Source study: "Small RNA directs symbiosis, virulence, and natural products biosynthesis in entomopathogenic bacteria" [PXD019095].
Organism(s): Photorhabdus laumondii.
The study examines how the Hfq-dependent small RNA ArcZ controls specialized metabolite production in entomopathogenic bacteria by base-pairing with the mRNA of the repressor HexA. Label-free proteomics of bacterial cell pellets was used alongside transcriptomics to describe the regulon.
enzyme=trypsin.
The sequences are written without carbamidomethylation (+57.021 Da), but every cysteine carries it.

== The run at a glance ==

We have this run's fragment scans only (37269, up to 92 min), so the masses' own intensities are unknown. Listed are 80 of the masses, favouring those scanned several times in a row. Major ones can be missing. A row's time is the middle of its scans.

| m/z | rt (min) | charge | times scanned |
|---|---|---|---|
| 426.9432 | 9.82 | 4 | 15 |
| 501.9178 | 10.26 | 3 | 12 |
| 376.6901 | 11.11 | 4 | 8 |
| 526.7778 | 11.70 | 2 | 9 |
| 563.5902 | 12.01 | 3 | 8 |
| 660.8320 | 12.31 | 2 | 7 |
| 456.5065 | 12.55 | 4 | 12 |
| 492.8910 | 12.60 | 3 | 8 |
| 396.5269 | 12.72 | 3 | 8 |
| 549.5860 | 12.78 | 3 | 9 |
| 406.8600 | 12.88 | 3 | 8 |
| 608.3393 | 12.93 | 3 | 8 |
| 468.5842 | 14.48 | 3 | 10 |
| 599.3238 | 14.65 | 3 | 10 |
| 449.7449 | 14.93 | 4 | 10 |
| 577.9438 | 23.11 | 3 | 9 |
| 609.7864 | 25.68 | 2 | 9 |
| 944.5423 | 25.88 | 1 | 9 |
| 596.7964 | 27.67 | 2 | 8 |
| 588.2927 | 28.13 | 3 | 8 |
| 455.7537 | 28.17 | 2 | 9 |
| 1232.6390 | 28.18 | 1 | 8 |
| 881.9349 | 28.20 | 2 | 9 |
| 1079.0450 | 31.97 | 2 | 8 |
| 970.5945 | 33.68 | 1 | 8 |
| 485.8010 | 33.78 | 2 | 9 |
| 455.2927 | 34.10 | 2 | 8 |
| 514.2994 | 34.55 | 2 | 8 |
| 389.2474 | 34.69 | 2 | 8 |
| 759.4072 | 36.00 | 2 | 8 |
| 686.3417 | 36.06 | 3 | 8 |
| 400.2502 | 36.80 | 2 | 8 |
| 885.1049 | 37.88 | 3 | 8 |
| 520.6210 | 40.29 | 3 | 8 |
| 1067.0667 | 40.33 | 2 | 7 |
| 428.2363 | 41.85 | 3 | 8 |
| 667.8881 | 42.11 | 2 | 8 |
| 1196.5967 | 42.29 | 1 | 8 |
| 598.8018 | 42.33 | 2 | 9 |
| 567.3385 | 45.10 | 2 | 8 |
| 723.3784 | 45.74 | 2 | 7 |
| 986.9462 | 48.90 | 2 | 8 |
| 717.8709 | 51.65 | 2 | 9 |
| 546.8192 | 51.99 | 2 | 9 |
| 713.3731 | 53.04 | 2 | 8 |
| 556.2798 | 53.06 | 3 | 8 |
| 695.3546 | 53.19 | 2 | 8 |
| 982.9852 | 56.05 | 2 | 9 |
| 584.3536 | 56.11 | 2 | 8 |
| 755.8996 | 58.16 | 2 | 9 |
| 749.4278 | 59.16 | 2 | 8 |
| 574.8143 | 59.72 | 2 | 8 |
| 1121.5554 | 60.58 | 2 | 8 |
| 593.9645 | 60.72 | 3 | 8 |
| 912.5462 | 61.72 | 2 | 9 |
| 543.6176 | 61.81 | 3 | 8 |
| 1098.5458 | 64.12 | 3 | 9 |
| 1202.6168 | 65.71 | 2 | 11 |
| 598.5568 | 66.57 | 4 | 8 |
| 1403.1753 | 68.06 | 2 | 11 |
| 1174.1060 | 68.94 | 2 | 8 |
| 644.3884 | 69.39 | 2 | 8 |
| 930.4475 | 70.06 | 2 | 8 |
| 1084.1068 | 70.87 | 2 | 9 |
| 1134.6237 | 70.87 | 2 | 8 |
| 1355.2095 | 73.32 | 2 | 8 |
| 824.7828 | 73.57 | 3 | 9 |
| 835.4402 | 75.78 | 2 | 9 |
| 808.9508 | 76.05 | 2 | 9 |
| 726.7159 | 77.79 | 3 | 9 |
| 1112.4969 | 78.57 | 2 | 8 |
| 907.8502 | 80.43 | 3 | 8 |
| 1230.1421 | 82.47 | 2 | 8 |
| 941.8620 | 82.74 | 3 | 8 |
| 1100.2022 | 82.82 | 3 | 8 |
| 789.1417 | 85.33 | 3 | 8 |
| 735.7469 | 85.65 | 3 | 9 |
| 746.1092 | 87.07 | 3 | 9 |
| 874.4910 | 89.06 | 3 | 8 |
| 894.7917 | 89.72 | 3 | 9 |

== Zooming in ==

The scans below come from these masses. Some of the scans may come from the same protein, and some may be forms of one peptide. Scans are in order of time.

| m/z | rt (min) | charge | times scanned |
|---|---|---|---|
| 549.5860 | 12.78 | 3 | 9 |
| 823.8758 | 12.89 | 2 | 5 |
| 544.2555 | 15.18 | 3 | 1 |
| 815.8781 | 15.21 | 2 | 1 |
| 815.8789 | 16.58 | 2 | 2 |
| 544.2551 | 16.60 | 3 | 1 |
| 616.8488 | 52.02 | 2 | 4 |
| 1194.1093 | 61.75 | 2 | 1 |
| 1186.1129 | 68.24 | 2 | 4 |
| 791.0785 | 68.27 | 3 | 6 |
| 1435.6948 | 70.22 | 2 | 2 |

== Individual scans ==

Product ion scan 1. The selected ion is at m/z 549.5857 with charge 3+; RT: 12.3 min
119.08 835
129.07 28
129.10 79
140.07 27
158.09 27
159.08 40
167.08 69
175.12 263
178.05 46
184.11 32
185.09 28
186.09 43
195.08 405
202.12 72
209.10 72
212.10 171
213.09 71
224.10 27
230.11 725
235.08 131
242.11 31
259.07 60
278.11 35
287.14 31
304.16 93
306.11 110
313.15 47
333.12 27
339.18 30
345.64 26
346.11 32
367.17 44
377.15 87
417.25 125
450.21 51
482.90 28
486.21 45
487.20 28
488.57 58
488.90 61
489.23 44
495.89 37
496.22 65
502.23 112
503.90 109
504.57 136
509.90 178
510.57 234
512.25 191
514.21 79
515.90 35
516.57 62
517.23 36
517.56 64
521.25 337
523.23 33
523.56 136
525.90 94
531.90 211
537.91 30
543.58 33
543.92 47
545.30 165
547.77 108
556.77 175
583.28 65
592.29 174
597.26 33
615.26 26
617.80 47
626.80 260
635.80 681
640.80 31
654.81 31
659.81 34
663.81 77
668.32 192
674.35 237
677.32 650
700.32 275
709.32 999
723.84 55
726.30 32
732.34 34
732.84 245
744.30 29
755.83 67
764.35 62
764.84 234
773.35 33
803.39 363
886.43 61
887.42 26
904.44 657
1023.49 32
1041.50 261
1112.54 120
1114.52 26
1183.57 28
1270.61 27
Peak labels:
175.12 y1
304.16 y2
417.25 y3
545.30 y4
674.35 y5
803.39 y6
904.44 y7
1041.50 y8
521.25 y8++
1112.54 y9
556.77 y9++
1183.57 y10
592.29 y10++
1270.61 y11
635.80 y11++
709.32 y12++
773.35 y13++
515.90 y13+++
230.11 b2
377.15 b3
487.20 b9++
158.09 y1-NH3
287.14 y2-NH3
886.43 y7-H2O
1023.49 y8-H2O
512.25 y8-H2O++
547.77 y9-H2O++
583.28 y10-H2O++
626.80 y11-H2O++
677.32 y12-CH4SO++
700.32 y12-H2O++
764.35 y13-H2O++
764.84 y13-NH3++
212.10 b2-H2O
213.09 b2-NH3
313.15 b3-CH4SO
202.12 a2
543.58 p-H2O+++
159.08 internal SA
209.10 internal AH
235.08 internal M(ox)S
306.11 internal M(ox)SA
367.17 internal SAAH
543.92 p-H2O+++ isotope
887.42 y7-H2O isotope
Possible peptides:
#1 TQM(ox)SAAHTEEQIER, very strong, 99%
Protein: 2-amino-3-ketobutyrate coenzyme A ligase (kbl, A0A6L9JRC1)

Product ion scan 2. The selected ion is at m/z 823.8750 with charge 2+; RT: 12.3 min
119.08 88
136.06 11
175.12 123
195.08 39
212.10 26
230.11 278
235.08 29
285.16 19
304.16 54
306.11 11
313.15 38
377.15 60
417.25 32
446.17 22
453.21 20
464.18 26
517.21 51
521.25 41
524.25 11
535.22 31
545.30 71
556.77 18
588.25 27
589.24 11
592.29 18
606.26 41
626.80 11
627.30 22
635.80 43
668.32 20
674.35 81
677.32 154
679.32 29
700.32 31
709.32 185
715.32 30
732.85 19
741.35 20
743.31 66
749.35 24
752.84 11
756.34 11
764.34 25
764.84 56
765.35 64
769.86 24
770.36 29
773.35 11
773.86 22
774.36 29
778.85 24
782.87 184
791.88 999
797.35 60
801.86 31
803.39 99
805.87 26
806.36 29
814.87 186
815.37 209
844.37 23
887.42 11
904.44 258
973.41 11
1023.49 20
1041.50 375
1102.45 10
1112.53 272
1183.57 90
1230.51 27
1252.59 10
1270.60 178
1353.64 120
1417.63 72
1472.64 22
The same neutral mass as scan 1, in a different charge state and at about the same time. Shared peaks include that scan's y9, y9++, y10, y10++, y11, y11++, y12++ and y13++.
Peak labels:
175.12 y1
304.16 y2
417.25 y3
545.30 y4
674.35 y5
803.39 y6
904.44 y7
1041.50 y8
521.25 y8++
1112.53 y9
556.77 y9++
1183.57 y10
592.29 y10++
1270.60 y11
635.80 y11++
1417.63 y12
709.32 y12++
773.35 y13++
230.11 b2
377.15 b3
464.18 b4
535.22 b5
606.26 b6
743.31 b7
844.37 b8
973.41 b9
1102.45 b10
1230.51 b11
1472.64 b13
887.42 y7-NH3
1023.49 y8-H2O
1252.59 y11-H2O
626.80 y11-H2O++
627.30 y11-NH3++
1353.64 y12-CH4SO
677.32 y12-CH4SO++
700.32 y12-H2O++
741.35 y13-CH4SO++
764.34 y13-H2O++
764.84 y13-NH3++
212.10 b2-H2O
313.15 b3-CH4SO
446.17 b4-H2O
517.21 b5-H2O
588.25 b6-H2O
679.32 b7-CH4SO
715.32 a7
791.88 p-CH4SO++
814.87 p-H2O++
815.37 p-NH3++
235.08 internal M(ox)S
306.11 internal M(ox)SA
765.35 y13-NH3++ isotope
Possible peptides:
#1 TQM(ox)SAAHTEEQIER, very strong, 99%
Protein: 2-amino-3-ketobutyrate coenzyme A ligase (kbl, A0A6L9JRC1)

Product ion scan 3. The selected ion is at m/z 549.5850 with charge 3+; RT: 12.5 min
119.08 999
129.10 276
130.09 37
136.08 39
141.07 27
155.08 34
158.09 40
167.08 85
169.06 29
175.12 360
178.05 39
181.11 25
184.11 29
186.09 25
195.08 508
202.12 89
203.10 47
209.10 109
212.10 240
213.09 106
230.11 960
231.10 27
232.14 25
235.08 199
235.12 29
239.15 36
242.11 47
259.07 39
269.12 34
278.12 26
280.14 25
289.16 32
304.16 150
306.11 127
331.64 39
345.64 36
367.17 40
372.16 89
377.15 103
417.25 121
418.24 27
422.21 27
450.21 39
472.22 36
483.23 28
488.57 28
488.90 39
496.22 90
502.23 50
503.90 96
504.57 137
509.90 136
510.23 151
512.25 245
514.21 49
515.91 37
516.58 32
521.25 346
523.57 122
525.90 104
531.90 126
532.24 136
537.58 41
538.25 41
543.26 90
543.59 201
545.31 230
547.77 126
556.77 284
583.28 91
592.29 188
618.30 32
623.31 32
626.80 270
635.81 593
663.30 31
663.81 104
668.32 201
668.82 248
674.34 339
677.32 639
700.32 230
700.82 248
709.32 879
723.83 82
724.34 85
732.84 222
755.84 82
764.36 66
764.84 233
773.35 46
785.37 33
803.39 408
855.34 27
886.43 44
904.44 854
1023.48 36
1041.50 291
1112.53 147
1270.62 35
The same precursor as scan 1 and at about the same time. Shared peaks include that scan's y8++, y9, y9++, y10++, y11++, y12++, y13++ and y13+++.
Peak labels:
175.12 y1
304.16 y2
417.25 y3
545.31 y4
674.34 y5
803.39 y6
904.44 y7
1041.50 y8
521.25 y8++
1112.53 y9
556.77 y9++
592.29 y10++
635.81 y11++
709.32 y12++
773.35 y13++
515.91 y13+++
230.11 b2
377.15 b3
372.16 b7++
158.09 y1-NH3
785.37 y6-H2O
886.43 y7-H2O
1023.48 y8-H2O
512.25 y8-H2O++
547.77 y9-H2O++
583.28 y10-H2O++
626.80 y11-H2O++
677.32 y12-CH4SO++
700.32 y12-H2O++
764.84 y13-NH3++
212.10 b2-H2O
213.09 b2-NH3
202.12 a2
543.59 p-H2O+++
181.11 internal AH-CO
203.10 internal TE-CO
209.10 internal AH
231.10 internal TE
235.08 internal M(ox)S
280.14 internal AAH
306.11 internal M(ox)SA
367.17 internal SAAH
418.24 y3 isotope
700.82 y12-H2O++ isotope
Possible peptides:
#1 TQM(ox)SAAHTEEQIER, very strong, 99%
Protein: 2-amino-3-ketobutyrate coenzyme A ligase (kbl, A0A6L9JRC1)

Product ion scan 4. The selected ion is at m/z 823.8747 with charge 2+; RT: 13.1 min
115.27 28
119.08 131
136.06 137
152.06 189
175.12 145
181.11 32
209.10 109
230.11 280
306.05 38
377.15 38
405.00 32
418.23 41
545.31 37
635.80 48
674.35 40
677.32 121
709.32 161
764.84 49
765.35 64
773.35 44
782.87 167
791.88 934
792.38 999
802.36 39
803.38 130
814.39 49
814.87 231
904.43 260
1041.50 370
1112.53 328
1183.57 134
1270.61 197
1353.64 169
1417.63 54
Same neutral mass as scan 1, at another charge. Shared peaks include that scan's y7, y8, y9, y10, y11, y11++, y12++ and y13++.
Peak labels:
175.12 y1
545.31 y4
674.35 y5
803.38 y6
904.43 y7
1041.50 y8
1112.53 y9
1183.57 y10
1270.61 y11
635.80 y11++
1417.63 y12
709.32 y12++
773.35 y13++
230.11 b2
377.15 b3
1353.64 y12-CH4SO
677.32 y12-CH4SO++
764.84 y13-NH3++
791.88 p-CH4SO++
814.87 p-H2O++
181.11 internal AH-CO
209.10 internal AH
765.35 y13-NH3++ isotope
792.38 p-CH4SO++ isotope
Possible peptides:
#1 TQM(ox)SAAHTEEQIER, very strong, 99%
Protein: 2-amino-3-ketobutyrate coenzyme A ligase (kbl, A0A6L9JRC1)

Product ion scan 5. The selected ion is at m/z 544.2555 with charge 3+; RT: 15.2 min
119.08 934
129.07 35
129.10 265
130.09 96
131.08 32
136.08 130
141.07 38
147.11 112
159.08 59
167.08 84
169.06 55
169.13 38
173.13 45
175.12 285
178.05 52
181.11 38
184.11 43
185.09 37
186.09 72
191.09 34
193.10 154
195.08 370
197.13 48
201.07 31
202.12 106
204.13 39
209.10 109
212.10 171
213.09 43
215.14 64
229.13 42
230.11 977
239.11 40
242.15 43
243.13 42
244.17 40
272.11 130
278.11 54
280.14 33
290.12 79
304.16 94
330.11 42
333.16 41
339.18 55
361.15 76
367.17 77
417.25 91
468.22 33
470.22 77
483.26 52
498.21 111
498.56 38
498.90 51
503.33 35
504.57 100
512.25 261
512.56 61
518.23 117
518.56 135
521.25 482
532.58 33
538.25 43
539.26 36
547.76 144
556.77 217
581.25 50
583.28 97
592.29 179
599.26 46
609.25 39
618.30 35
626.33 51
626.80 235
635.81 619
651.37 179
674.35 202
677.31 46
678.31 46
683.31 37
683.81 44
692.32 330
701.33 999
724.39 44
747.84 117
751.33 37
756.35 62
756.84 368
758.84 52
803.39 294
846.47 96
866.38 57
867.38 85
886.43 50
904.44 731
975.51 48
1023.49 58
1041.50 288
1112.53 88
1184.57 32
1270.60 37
Compared with scan 3, the neutral mass is about 15.99 Da lighter. The peaks in common include scan 3's y6, y7, y8, y8++, y9, y9++, y10++ and y11++. Moved by the same mass, divided by the ion's charge: scan 3's b3 to 361.15, y12++ to 701.33.
Peak labels:
175.12 y1
304.16 y2
417.25 y3
674.35 y5
803.39 y6
904.44 y7
1041.50 y8
521.25 y8++
1112.53 y9
556.77 y9++
592.29 y10++
1270.60 y11
635.81 y11++
701.33 y12++
230.11 b2
361.15 b3
886.43 y7-H2O
1023.49 y8-H2O
512.25 y8-H2O++
547.76 y9-H2O++
583.28 y10-H2O++
626.80 y11-H2O++
692.32 y12-H2O++
756.35 y13-H2O++
756.84 y13-NH3++
212.10 b2-H2O
213.09 b2-NH3
202.12 a2
333.16 a3
538.25 p-H2O+++
131.08 internal SA-CO
141.07 internal SA-H2O
159.08 internal SA
181.11 internal AH-CO
209.10 internal AH
215.14 internal IE-CO
239.11 internal HT
242.15 internal QI
243.13 internal IE
272.11 internal MSA-H2O
280.14 internal AAH
290.12 internal MSA
367.17 internal SAAH
Possible peptides:
#1 TQMSAAHTEEQIER, very strong, 99%
Protein: 2-amino-3-ketobutyrate coenzyme A ligase (kbl, A0A6L9JRC1)

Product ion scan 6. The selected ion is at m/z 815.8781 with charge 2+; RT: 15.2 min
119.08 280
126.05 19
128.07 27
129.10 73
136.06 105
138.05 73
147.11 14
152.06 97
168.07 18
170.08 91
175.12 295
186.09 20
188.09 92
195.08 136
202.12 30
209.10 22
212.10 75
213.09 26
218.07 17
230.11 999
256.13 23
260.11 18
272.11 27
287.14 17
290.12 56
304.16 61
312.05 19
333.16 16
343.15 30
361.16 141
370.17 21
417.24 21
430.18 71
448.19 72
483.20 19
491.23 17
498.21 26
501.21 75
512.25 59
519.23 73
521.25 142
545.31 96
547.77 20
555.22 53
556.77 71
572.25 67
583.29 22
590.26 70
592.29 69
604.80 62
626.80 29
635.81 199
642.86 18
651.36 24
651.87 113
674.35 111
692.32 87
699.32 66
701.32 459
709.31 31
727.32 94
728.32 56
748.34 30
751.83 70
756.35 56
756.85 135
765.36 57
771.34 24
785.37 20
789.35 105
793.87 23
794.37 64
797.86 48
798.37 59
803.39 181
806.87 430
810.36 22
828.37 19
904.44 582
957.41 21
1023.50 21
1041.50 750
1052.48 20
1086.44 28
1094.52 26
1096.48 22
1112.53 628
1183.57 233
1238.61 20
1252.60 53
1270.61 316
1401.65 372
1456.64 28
Same neutral mass as scan 5, at another charge and at about the same time. The peaks in common include that scan's y8, y8++, y9, y9++, y10++, y11, y11++ and y12++.
Peak labels:
175.12 y1
304.16 y2
417.24 y3
545.31 y4
674.35 y5
803.39 y6
904.44 y7
1041.50 y8
521.25 y8++
1112.53 y9
556.77 y9++
1183.57 y10
592.29 y10++
1270.61 y11
635.81 y11++
1401.65 y12
701.32 y12++
765.36 y13++
230.11 b2
361.16 b3
448.19 b4
519.23 b5
590.26 b6
727.32 b7
828.37 b8
957.41 b9
1086.44 b10
1456.64 b13
287.14 y2-NH3
785.37 y6-H2O
1023.50 y8-H2O
512.25 y8-H2O++
1094.52 y9-H2O
547.77 y9-H2O++
583.29 y10-H2O++
1252.60 y11-H2O
626.80 y11-H2O++
692.32 y12-H2O++
756.35 y13-H2O++
756.85 y13-NH3++
212.10 b2-H2O
213.09 b2-NH3
343.15 b3-H2O
430.18 b4-H2O
501.21 b5-H2O
572.25 b6-H2O
709.31 b7-H2O
810.36 b8-H2O
202.12 a2
333.16 a3
491.23 a5
699.32 a7
806.87 p-H2O++
209.10 internal AH
260.11 internal QM
272.11 internal MSA-H2O
290.12 internal MSA
728.32 b7 isotope
Possible peptides:
#1 TQMSAAHTEEQIER, very strong, 99%
Protein: 2-amino-3-ketobutyrate coenzyme A ligase (kbl, A0A6L9JRC1)

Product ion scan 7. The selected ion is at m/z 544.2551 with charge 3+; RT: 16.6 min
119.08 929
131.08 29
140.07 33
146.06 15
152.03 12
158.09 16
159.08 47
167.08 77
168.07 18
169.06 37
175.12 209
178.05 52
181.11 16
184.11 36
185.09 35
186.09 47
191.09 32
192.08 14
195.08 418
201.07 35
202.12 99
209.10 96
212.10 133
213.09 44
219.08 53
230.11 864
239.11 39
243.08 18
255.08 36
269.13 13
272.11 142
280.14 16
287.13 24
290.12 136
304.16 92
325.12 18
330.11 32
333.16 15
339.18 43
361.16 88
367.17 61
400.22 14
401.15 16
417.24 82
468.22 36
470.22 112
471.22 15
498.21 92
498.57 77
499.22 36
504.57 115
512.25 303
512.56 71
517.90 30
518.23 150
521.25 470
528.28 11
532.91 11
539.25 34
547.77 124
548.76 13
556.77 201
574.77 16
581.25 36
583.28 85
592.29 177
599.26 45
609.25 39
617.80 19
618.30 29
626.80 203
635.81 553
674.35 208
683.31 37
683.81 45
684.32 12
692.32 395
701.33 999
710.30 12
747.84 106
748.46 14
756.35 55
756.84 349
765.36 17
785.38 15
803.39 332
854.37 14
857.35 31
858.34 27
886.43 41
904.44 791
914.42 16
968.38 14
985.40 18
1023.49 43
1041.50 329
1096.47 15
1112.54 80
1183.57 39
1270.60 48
Same precursor as scan 5. Shared peaks include that scan's y8, y8++, y9, y9++, y10++, y11, y11++ and y12++.
Peak labels:
175.12 y1
304.16 y2
417.24 y3
674.35 y5
803.39 y6
904.44 y7
1041.50 y8
521.25 y8++
1112.54 y9
556.77 y9++
1183.57 y10
592.29 y10++
1270.60 y11
635.81 y11++
701.33 y12++
765.36 y13++
230.11 b2
361.16 b3
158.09 y1-NH3
287.13 y2-NH3
400.22 y3-NH3
528.28 y4-NH3
785.38 y6-H2O
886.43 y7-H2O
1023.49 y8-H2O
512.25 y8-H2O++
547.77 y9-H2O++
583.28 y10-H2O++
626.80 y11-H2O++
692.32 y12-H2O++
756.35 y13-H2O++
756.84 y13-NH3++
212.10 b2-H2O
213.09 b2-NH3
710.30 b7-NH3
202.12 a2
333.16 a3
131.08 internal SA-CO
159.08 internal SA
181.11 internal AH-CO
191.09 internal MS-CO
201.07 internal MS-H2O
209.10 internal AH
219.08 internal MS
239.11 internal HT
272.11 internal MSA-H2O
280.14 internal AAH
290.12 internal MSA
367.17 internal SAAH
Possible peptides:
#1 TQMSAAHTEEQIER, very strong, 99%
Protein: 2-amino-3-ketobutyrate coenzyme A ligase (kbl, A0A6L9JRC1)

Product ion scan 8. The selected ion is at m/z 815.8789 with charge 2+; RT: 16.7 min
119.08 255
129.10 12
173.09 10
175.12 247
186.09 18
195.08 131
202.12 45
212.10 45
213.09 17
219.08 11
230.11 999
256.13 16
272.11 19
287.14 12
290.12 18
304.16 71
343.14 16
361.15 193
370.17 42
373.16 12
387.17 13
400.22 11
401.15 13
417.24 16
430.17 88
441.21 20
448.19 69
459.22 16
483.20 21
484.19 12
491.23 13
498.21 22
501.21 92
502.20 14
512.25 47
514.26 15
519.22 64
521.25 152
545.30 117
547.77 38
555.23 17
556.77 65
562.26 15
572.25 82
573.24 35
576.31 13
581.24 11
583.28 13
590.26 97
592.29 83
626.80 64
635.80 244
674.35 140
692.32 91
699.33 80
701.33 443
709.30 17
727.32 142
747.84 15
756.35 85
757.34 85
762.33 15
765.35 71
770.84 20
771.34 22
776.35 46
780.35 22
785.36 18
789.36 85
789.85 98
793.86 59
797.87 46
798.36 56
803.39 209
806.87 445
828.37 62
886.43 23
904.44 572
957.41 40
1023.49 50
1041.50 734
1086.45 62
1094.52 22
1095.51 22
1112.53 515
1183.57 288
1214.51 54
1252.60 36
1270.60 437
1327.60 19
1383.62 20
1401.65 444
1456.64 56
Same neutral mass as scan 7, in a different charge state and at about the same time. Shared peaks include that scan's y9, y9++, y10, y10++, y11, y11++, y12++ and y13++.
Peak labels:
175.12 y1
304.16 y2
417.24 y3
545.30 y4
674.35 y5
803.39 y6
904.44 y7
1041.50 y8
521.25 y8++
1112.53 y9
556.77 y9++
1183.57 y10
592.29 y10++
1270.60 y11
635.80 y11++
1401.65 y12
701.33 y12++
765.35 y13++
230.11 b2
361.15 b3
448.19 b4
519.22 b5
590.26 b6
727.32 b7
828.37 b8
957.41 b9
1086.45 b10
1214.51 b11
1327.60 b12
1456.64 b13
287.14 y2-NH3
400.22 y3-NH3
886.43 y7-H2O
1023.49 y8-H2O
512.25 y8-H2O++
1094.52 y9-H2O
1095.51 y9-NH3
547.77 y9-H2O++
583.28 y10-H2O++
1252.60 y11-H2O
626.80 y11-H2O++
692.32 y12-H2O++
756.35 y13-H2O++
212.10 b2-H2O
213.09 b2-NH3
343.14 b3-H2O
430.17 b4-H2O
501.21 b5-H2O
572.25 b6-H2O
709.30 b7-H2O
202.12 a2
491.23 a5
562.26 a6
699.33 a7
806.87 p-H2O++
219.08 internal MS
272.11 internal MSA-H2O
290.12 internal MSA
Possible peptides:
#1 TQMSAAHTEEQIER, very strong, 99%
Protein: 2-amino-3-ketobutyrate coenzyme A ligase (kbl, A0A6L9JRC1)

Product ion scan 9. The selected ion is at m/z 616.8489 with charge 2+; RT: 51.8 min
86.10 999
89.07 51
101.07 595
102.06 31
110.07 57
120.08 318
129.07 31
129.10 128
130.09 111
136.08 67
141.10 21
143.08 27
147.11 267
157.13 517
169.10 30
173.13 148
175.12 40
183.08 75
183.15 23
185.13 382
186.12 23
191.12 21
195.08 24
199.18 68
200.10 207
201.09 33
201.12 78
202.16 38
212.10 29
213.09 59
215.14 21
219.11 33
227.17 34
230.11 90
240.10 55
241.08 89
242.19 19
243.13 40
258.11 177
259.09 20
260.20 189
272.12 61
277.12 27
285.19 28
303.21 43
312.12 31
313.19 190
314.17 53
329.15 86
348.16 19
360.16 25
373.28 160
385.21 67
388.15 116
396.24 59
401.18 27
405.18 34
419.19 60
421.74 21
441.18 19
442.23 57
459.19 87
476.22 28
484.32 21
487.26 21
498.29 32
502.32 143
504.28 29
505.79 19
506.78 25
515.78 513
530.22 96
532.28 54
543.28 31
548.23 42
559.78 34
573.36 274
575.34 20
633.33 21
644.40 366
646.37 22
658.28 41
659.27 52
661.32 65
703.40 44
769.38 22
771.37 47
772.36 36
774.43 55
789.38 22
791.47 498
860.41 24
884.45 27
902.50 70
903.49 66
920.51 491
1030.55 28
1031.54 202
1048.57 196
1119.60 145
Peak labels:
147.11 y1
260.20 y2
373.28 y3
502.32 y4
573.36 y5
644.40 y6
791.47 y7
396.24 y7++
920.51 y8
1048.57 y9
1119.60 y10
185.13 b2
313.19 b3
442.23 b4
860.41 b8
129.10 y1-H2O
130.09 y1-NH3
242.19 y2-H2O
484.32 y4-H2O
902.50 y8-H2O
903.49 y8-NH3
1031.54 y9-NH3
515.78 y9-H2O++
157.13 a2
285.19 a3
143.08 internal AA
183.08 internal AE-H2O
191.12 internal FA-CO
199.18 internal LL-CO
200.10 internal AQ
201.09 internal AE
215.14 internal EL-CO
219.11 internal FA
227.17 internal LL
230.11 internal QE-CO
240.10 internal QE-H2O
243.13 internal EL
258.11 internal QE
272.12 internal AAE
277.12 internal EF
314.17 internal AEL
329.15 internal AQE
348.16 internal EFA
385.21 internal AAEL
405.18 internal QEF
419.19 internal EFAA
476.22 internal AQEF
86.10 imm L/I
101.07 imm Q
102.06 imm E
120.08 imm F
Possible peptides:
#1 LAQEFAAELLK, very strong, 99%
Protein: 2-amino-3-ketobutyrate coenzyme A ligase (kbl, A0A6L9JRC1)

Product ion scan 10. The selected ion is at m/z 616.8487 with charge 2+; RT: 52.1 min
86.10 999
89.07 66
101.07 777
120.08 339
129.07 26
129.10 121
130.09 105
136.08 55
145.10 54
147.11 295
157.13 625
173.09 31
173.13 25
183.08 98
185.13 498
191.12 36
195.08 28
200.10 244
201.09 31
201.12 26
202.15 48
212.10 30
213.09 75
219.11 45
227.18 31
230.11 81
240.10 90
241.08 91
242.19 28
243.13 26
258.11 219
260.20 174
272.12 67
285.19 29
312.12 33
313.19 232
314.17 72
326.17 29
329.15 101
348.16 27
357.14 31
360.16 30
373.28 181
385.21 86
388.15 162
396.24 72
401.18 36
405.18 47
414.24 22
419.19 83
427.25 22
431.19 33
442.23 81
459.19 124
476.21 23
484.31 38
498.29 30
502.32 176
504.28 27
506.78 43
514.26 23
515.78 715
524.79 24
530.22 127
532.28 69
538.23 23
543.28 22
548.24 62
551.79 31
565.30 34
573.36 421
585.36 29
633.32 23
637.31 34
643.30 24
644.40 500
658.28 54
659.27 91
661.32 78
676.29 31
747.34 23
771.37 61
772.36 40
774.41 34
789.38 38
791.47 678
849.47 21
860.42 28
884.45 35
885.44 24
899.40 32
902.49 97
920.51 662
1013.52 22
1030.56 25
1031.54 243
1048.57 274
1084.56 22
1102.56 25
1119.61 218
The same precursor as scan 9 and at about the same time. Shared peaks include scan 9's y4, y5, y6, y7, y7++, y8, y9 and y10.
Peak labels:
147.11 y1
260.20 y2
373.28 y3
502.32 y4
573.36 y5
644.40 y6
791.47 y7
396.24 y7++
920.51 y8
1048.57 y9
524.79 y9++
1119.61 y10
185.13 b2
313.19 b3
442.23 b4
860.42 b8
129.10 y1-H2O
130.09 y1-NH3
242.19 y2-H2O
484.31 y4-H2O
902.49 y8-H2O
1030.56 y9-H2O
1031.54 y9-NH3
515.78 y9-H2O++
551.79 y10-NH3++
643.30 b6-NH3
157.13 a2
285.19 a3
414.24 a4
173.09 internal AE-CO
183.08 internal AE-H2O
191.12 internal FA-CO
200.10 internal AQ
201.09 internal AE
219.11 internal FA
227.18 internal LL
230.11 internal QE-CO
240.10 internal QE-H2O
243.13 internal EL
258.11 internal QE
272.12 internal AAE
314.17 internal AEL
329.15 internal AQE
348.16 internal EFA
385.21 internal AAEL
405.18 internal QEF
419.19 internal EFAA
427.25 internal AELL
476.21 internal AQEF
86.10 imm L/I
101.07 imm Q
120.08 imm F
Possible peptides:
#1 LAQEFAAELLK, very strong, 99%
Protein: 2-amino-3-ketobutyrate coenzyme A ligase (kbl, A0A6L9JRC1)

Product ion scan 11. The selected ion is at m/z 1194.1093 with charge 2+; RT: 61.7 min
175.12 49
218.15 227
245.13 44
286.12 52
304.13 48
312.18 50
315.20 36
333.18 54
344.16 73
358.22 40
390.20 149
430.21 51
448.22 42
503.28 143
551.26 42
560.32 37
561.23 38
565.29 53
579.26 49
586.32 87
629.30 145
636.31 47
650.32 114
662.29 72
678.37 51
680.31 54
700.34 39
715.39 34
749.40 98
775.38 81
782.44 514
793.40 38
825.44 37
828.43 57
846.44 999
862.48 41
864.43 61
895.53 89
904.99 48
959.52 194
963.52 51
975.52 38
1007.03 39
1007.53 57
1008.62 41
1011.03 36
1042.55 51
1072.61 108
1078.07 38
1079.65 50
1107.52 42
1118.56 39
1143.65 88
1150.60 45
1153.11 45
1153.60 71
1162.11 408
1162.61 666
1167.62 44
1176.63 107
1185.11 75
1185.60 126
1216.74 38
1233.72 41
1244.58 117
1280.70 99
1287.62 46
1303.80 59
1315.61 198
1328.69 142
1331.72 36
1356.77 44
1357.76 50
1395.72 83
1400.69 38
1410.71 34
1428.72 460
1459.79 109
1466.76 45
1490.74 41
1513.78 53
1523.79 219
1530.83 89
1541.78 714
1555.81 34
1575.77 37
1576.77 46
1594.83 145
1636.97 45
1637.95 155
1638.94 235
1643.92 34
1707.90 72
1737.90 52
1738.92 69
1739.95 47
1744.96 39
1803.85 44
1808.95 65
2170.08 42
Peak labels:
218.15 y2
333.18 y3
390.20 y4
503.28 y5
650.32 y6
749.40 y7
846.44 y8
959.52 y9
1072.61 y10
1143.65 y11
1280.70 y12
1395.72 y13
1466.76 y14
1523.79 y15
1594.83 y16
1707.90 y17
1808.95 y18
904.99 y18++
1007.03 y20++
1042.55 y21++
1078.07 y22++
304.13 b3
579.26 b6
680.31 b7
793.40 b8
864.43 b9
1107.52 b12
1244.58 b13
1315.61 b14
1428.72 b15
1541.78 b16
1737.90 b18
2170.08 b22
586.32 y6-CH4SO
782.44 y8-CH4SO
828.43 y8-H2O
895.53 y9-CH4SO
1008.62 y10-CH4SO
1079.65 y11-CH4SO
1331.72 y13-CH4SO
1459.79 y15-CH4SO
1530.83 y16-CH4SO
1643.92 y17-CH4SO
1744.96 y18-CH4SO
286.12 b3-H2O
662.29 b7-H2O
775.38 b8-H2O
1410.71 b15-H2O
551.26 a6
1287.62 a14
1400.69 a15
1513.78 a16
1162.11 p-CH4SO++
1185.11 p-H2O++
1185.60 p-NH3++
344.16 internal PVM(ox)
629.30 internal PVM(ox)LGD
1007.53 y20++ isotope
1162.61 p-CH4SO++ isotope
1738.92 b18 isotope
1739.95 b18 2nd isotope
Possible peptides:
#1 MTAAGFTLAGADHAIIPVM(ox)LGDAK, very strong, 99%
Protein: 2-amino-3-ketobutyrate coenzyme A ligase (kbl, A0A6L9JRC1)

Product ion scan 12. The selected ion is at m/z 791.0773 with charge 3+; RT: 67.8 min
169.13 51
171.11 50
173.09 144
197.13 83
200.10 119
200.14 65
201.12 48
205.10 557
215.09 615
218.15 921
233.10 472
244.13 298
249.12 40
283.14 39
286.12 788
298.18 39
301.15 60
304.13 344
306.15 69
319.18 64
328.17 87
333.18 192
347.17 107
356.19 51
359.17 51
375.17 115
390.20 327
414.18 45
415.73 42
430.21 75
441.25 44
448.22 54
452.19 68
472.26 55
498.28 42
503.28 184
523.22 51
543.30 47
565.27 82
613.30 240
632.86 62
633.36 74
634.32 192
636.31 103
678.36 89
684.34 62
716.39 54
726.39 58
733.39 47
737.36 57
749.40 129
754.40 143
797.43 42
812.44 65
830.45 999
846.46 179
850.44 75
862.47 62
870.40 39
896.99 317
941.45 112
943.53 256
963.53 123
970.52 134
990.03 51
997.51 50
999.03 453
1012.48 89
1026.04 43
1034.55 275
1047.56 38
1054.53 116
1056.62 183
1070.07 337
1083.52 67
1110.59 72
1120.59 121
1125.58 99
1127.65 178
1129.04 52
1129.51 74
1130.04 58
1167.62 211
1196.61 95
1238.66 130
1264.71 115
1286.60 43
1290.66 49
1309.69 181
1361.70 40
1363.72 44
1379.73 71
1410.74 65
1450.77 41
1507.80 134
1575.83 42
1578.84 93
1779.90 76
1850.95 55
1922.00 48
Compared with scan 11, this peptide measures about 15.99 Da lighter. Shared peaks include scan 11's b3, y2, y3, y4 and y5. Shifted by that mass: scan 11's y6 to 634.32, y8 to 830.45, y9 to 943.53, y10 to 1056.62, y11 to 1127.65.
Peak labels:
218.15 y2
333.18 y3
390.20 y4
503.28 y5
634.32 y6
733.39 y7
830.45 y8
415.73 y8++
943.53 y9
1056.62 y10
1127.65 y11
1264.71 y12
632.86 y12++
1379.73 y13
1450.77 y14
1507.80 y15
754.40 y15++
1578.84 y16
846.46 y17++
896.99 y18++
970.52 y19++
999.03 y20++
1034.55 y21++
1070.07 y22++
1120.59 y23++
233.10 b2
304.13 b3
375.17 b4
200.14 y2-H2O
201.12 y2-NH3
812.44 y8-H2O
990.03 y20-H2O++
1026.04 y21-NH3++
215.09 b2-H2O
286.12 b3-H2O
414.18 b5-H2O
205.10 a2
347.17 a4
169.13 internal PV-CO
171.11 internal LG
173.09 internal TA
197.13 internal PV
200.10 internal AAG
244.13 internal TAA
249.12 internal FT
301.15 internal TAAG
306.15 internal GFT
328.17 internal PVM
441.25 internal IPVM
498.28 internal PVMLG
613.30 internal PVMLGD
633.36 y12++ isotope
Possible peptides:
#1 MTAAGFTLAGADHAIIPVMLGDAK, very strong, 99%
Protein: 2-amino-3-ketobutyrate coenzyme A ligase (kbl, A0A6L9JRC1)

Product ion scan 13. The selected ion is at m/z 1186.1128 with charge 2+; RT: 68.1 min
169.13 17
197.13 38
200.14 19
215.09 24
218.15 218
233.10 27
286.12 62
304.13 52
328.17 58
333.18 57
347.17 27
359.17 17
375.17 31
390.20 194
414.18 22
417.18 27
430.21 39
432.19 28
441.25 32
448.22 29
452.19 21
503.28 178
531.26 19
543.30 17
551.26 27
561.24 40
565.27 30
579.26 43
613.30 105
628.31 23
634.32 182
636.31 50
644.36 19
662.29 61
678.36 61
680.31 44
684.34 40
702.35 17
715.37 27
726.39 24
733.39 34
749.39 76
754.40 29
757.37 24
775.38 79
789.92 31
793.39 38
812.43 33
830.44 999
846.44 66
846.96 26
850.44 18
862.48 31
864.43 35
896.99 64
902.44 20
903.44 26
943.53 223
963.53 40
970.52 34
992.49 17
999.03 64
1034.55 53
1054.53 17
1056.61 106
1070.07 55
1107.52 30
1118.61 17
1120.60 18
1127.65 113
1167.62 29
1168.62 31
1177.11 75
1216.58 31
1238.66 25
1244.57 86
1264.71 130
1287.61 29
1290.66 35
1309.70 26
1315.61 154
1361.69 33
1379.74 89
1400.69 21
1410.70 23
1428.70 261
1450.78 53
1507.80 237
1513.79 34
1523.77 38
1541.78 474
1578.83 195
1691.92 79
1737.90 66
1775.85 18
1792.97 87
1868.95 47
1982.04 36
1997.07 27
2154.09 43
Same neutral mass as scan 12, at another charge and at about the same time. Shared peaks include scan 12's y15++, y16, y18++, y19++, y20++, y21++, y22++ and y23++.
Peak labels:
218.15 y2
333.18 y3
390.20 y4
503.28 y5
634.32 y6
733.39 y7
830.44 y8
943.53 y9
1056.61 y10
1127.65 y11
1264.71 y12
1379.74 y13
1450.78 y14
1507.80 y15
754.40 y15++
1578.83 y16
789.92 y16++
1691.92 y17
1792.97 y18
896.99 y18++
970.52 y19++
1997.07 y20
999.03 y20++
1034.55 y21++
1070.07 y22++
1120.60 y23++
233.10 b2
304.13 b3
375.17 b4
432.19 b5
579.26 b6
680.31 b7
793.39 b8
864.43 b9
992.49 b11
1107.52 b12
1244.57 b13
1315.61 b14
1428.70 b15
1541.78 b16
1737.90 b18
1868.95 b19
1982.04 b20
2154.09 b22
200.14 y2-H2O
812.43 y8-H2O
215.09 b2-H2O
286.12 b3-H2O
414.18 b5-H2O
662.29 b7-H2O
775.38 b8-H2O
903.44 b10-H2O
1523.77 b16-H2O
347.17 a4
551.26 a6
1216.58 a13
1287.61 a14
1400.69 a15
1513.79 a16
1177.11 p-H2O++
169.13 internal PV-CO
197.13 internal PV
328.17 internal PVM
417.18 internal MLGD
441.25 internal IPVM
613.30 internal PVMLGD
Possible peptides:
#1 MTAAGFTLAGADHAIIPVMLGDAK, very strong, 99%
Protein: 2-amino-3-ketobutyrate coenzyme A ligase (kbl, A0A6L9JRC1)

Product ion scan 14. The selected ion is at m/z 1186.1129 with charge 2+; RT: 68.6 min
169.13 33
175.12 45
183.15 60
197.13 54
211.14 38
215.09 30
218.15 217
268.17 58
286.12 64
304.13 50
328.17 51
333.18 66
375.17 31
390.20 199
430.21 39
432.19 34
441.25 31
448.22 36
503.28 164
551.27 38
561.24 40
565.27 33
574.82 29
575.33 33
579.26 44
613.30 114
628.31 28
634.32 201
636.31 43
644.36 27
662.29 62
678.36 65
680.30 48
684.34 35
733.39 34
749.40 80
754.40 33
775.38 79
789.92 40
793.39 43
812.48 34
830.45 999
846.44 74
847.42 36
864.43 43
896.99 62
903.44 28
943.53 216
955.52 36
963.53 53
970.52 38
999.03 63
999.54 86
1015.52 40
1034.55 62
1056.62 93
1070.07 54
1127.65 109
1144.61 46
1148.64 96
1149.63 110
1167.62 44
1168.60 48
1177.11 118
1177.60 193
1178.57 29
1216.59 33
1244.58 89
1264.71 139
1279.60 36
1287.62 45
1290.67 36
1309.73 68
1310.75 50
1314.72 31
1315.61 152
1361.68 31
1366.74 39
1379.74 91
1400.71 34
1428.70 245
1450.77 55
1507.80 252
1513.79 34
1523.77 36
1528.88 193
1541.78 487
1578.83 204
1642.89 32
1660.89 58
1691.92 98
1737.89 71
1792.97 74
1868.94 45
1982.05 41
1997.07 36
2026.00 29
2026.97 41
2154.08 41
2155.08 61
Same precursor as scan 13. The peaks in common include that scan's y17, y18, y18++, y19++, y20, y20++, y21++ and y22++.
Peak labels:
218.15 y2
333.18 y3
390.20 y4
503.28 y5
634.32 y6
733.39 y7
830.45 y8
943.53 y9
1056.62 y10
1127.65 y11
1264.71 y12
1379.74 y13
1450.77 y14
1507.80 y15
754.40 y15++
1578.83 y16
789.92 y16++
1691.92 y17
1792.97 y18
896.99 y18++
970.52 y19++
1997.07 y20
999.03 y20++
1034.55 y21++
1070.07 y22++
304.13 b3
375.17 b4
432.19 b5
579.26 b6
793.39 b8
864.43 b9
1244.58 b13
1315.61 b14
1428.70 b15
1541.78 b16
1737.89 b18
1868.94 b19
2154.08 b22
215.09 b2-H2O
286.12 b3-H2O
662.29 b7-H2O
775.38 b8-H2O
903.44 b10-H2O
1523.77 b16-H2O
551.27 a6
1216.59 a13
1287.62 a14
1400.71 a15
1513.79 a16
1177.11 p-H2O++
1177.60 p-NH3++
169.13 internal PV-CO
183.15 internal IP-CO
197.13 internal PV
211.14 internal IP
328.17 internal PVM
441.25 internal IPVM
613.30 internal PVMLGD
999.54 y20++ isotope
2155.08 b22 isotope
Possible peptides:
#1 MTAAGFTLAGADHAIIPVMLGDAK, very strong, 99%
Protein: 2-amino-3-ketobutyrate coenzyme A ligase (kbl, A0A6L9JRC1)

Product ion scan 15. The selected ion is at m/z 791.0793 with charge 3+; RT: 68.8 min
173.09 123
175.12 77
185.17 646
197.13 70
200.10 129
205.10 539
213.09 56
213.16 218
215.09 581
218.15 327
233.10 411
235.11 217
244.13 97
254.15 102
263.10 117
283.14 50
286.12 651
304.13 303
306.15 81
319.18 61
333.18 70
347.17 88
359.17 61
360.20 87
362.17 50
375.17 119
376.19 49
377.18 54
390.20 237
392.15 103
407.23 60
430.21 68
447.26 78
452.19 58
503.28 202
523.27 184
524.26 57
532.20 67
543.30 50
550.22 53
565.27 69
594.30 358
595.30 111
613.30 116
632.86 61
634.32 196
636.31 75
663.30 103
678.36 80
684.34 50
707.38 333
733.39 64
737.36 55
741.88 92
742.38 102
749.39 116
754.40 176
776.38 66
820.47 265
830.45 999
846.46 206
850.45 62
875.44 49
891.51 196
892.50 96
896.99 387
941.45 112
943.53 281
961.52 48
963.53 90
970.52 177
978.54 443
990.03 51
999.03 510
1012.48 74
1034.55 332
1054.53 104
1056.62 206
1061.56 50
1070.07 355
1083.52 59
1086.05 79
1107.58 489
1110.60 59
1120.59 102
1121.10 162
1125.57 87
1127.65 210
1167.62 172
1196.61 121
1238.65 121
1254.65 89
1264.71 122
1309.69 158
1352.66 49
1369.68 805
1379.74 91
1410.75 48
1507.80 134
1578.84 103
The same neutral mass as scan 14, in a different charge state and at about the same time. Recurring here: that scan's y15, y15++, y16, y18++, y19++, y20++, y21++ and y22++.
Peak labels:
218.15 y2
333.18 y3
390.20 y4
503.28 y5
634.32 y6
733.39 y7
830.45 y8
943.53 y9
1056.62 y10
1127.65 y11
1264.71 y12
632.86 y12++
1379.74 y13
1507.80 y15
754.40 y15++
1578.84 y16
846.46 y17++
896.99 y18++
970.52 y19++
999.03 y20++
1034.55 y21++
1070.07 y22++
1120.59 y23++
233.10 b2
304.13 b3
375.17 b4
961.52 y19-H2O++
990.03 y20-H2O++
1061.56 y22-NH3++
215.09 b2-H2O
286.12 b3-H2O
205.10 a2
347.17 a4
173.09 internal TA
197.13 internal PV
200.10 internal AAG
244.13 internal TAA
306.15 internal GFT
377.18 internal AGFT
613.30 internal PVMLGD
1121.10 y23++ isotope
Possible peptides:
#1 MTAAGFTLAGADHAIIPVMLGDAK, very strong, 99%
Protein: 2-amino-3-ketobutyrate coenzyme A ligase (kbl, A0A6L9JRC1)

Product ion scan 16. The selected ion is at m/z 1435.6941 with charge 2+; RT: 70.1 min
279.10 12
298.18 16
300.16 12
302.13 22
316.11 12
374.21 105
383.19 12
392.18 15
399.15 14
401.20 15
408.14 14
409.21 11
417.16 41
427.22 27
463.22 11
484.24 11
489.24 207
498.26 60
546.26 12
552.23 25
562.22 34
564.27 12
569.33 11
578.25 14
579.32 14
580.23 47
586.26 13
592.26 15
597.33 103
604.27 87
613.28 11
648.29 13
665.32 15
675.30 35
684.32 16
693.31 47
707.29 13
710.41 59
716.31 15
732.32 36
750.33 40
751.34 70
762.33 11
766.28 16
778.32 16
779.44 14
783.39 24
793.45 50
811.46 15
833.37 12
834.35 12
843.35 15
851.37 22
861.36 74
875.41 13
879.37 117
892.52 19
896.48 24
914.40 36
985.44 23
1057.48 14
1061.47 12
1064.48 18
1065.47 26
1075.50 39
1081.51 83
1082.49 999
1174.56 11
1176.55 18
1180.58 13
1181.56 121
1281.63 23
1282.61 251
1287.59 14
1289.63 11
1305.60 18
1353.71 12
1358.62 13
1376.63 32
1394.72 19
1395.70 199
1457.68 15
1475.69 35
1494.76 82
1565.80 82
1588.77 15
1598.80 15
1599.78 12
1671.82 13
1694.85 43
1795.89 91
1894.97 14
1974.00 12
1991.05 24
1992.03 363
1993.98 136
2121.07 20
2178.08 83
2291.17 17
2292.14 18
Peak labels: nothing assigned
Possible peptides: not identified
Part of the spectrum fits: TAEDYLGEPVTEAVITVPAYFNDAQR, 2+, precursor 1435.20. Ions: b3 302.13, y3 374.21, b4 417.16, y4 489.24, b5 580.23, b6 693.31, b7 750.33, b8 879.37, b10 1075.50, y9 1081.51, b11 1176.55, y10 1180.58, y11 1281.63, b12 1305.60, b13 1376.63, y12 1394.72, b14 1475.69, b15 1588.77, y18 1991.05

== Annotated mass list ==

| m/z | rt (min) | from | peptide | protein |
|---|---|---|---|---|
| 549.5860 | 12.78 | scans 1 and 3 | TQM(ox)SAAHTEEQIER | kbl |
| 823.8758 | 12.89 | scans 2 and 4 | TQM(ox)SAAHTEEQIER | kbl |
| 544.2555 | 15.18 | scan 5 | TQMSAAHTEEQIER | kbl |
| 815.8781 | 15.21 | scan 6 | TQMSAAHTEEQIER | kbl |
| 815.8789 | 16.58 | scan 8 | TQMSAAHTEEQIER | kbl |
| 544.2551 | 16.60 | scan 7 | TQMSAAHTEEQIER | kbl |
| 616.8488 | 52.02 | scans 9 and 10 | LAQEFAAELLK | kbl |
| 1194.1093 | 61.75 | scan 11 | MTAAGFTLAGADHAIIPVM(ox)LGDAK | kbl |
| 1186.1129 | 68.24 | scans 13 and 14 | MTAAGFTLAGADHAIIPVMLGDAK | kbl |
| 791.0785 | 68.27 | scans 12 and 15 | MTAAGFTLAGADHAIIPVMLGDAK | kbl |
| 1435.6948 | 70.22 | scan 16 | unassigned | - |

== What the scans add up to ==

- Scans 1, 2, 3, 4, 5, 6, 7, 8, 9, 10, 11, 12, 13, 14 and 15: 3 peptides of 2-amino-3-ketobutyrate coenzyme A ligase (kbl, A0A6L9JRC1). These scans cover residues 313-347 and 369-382 of its 398 residues.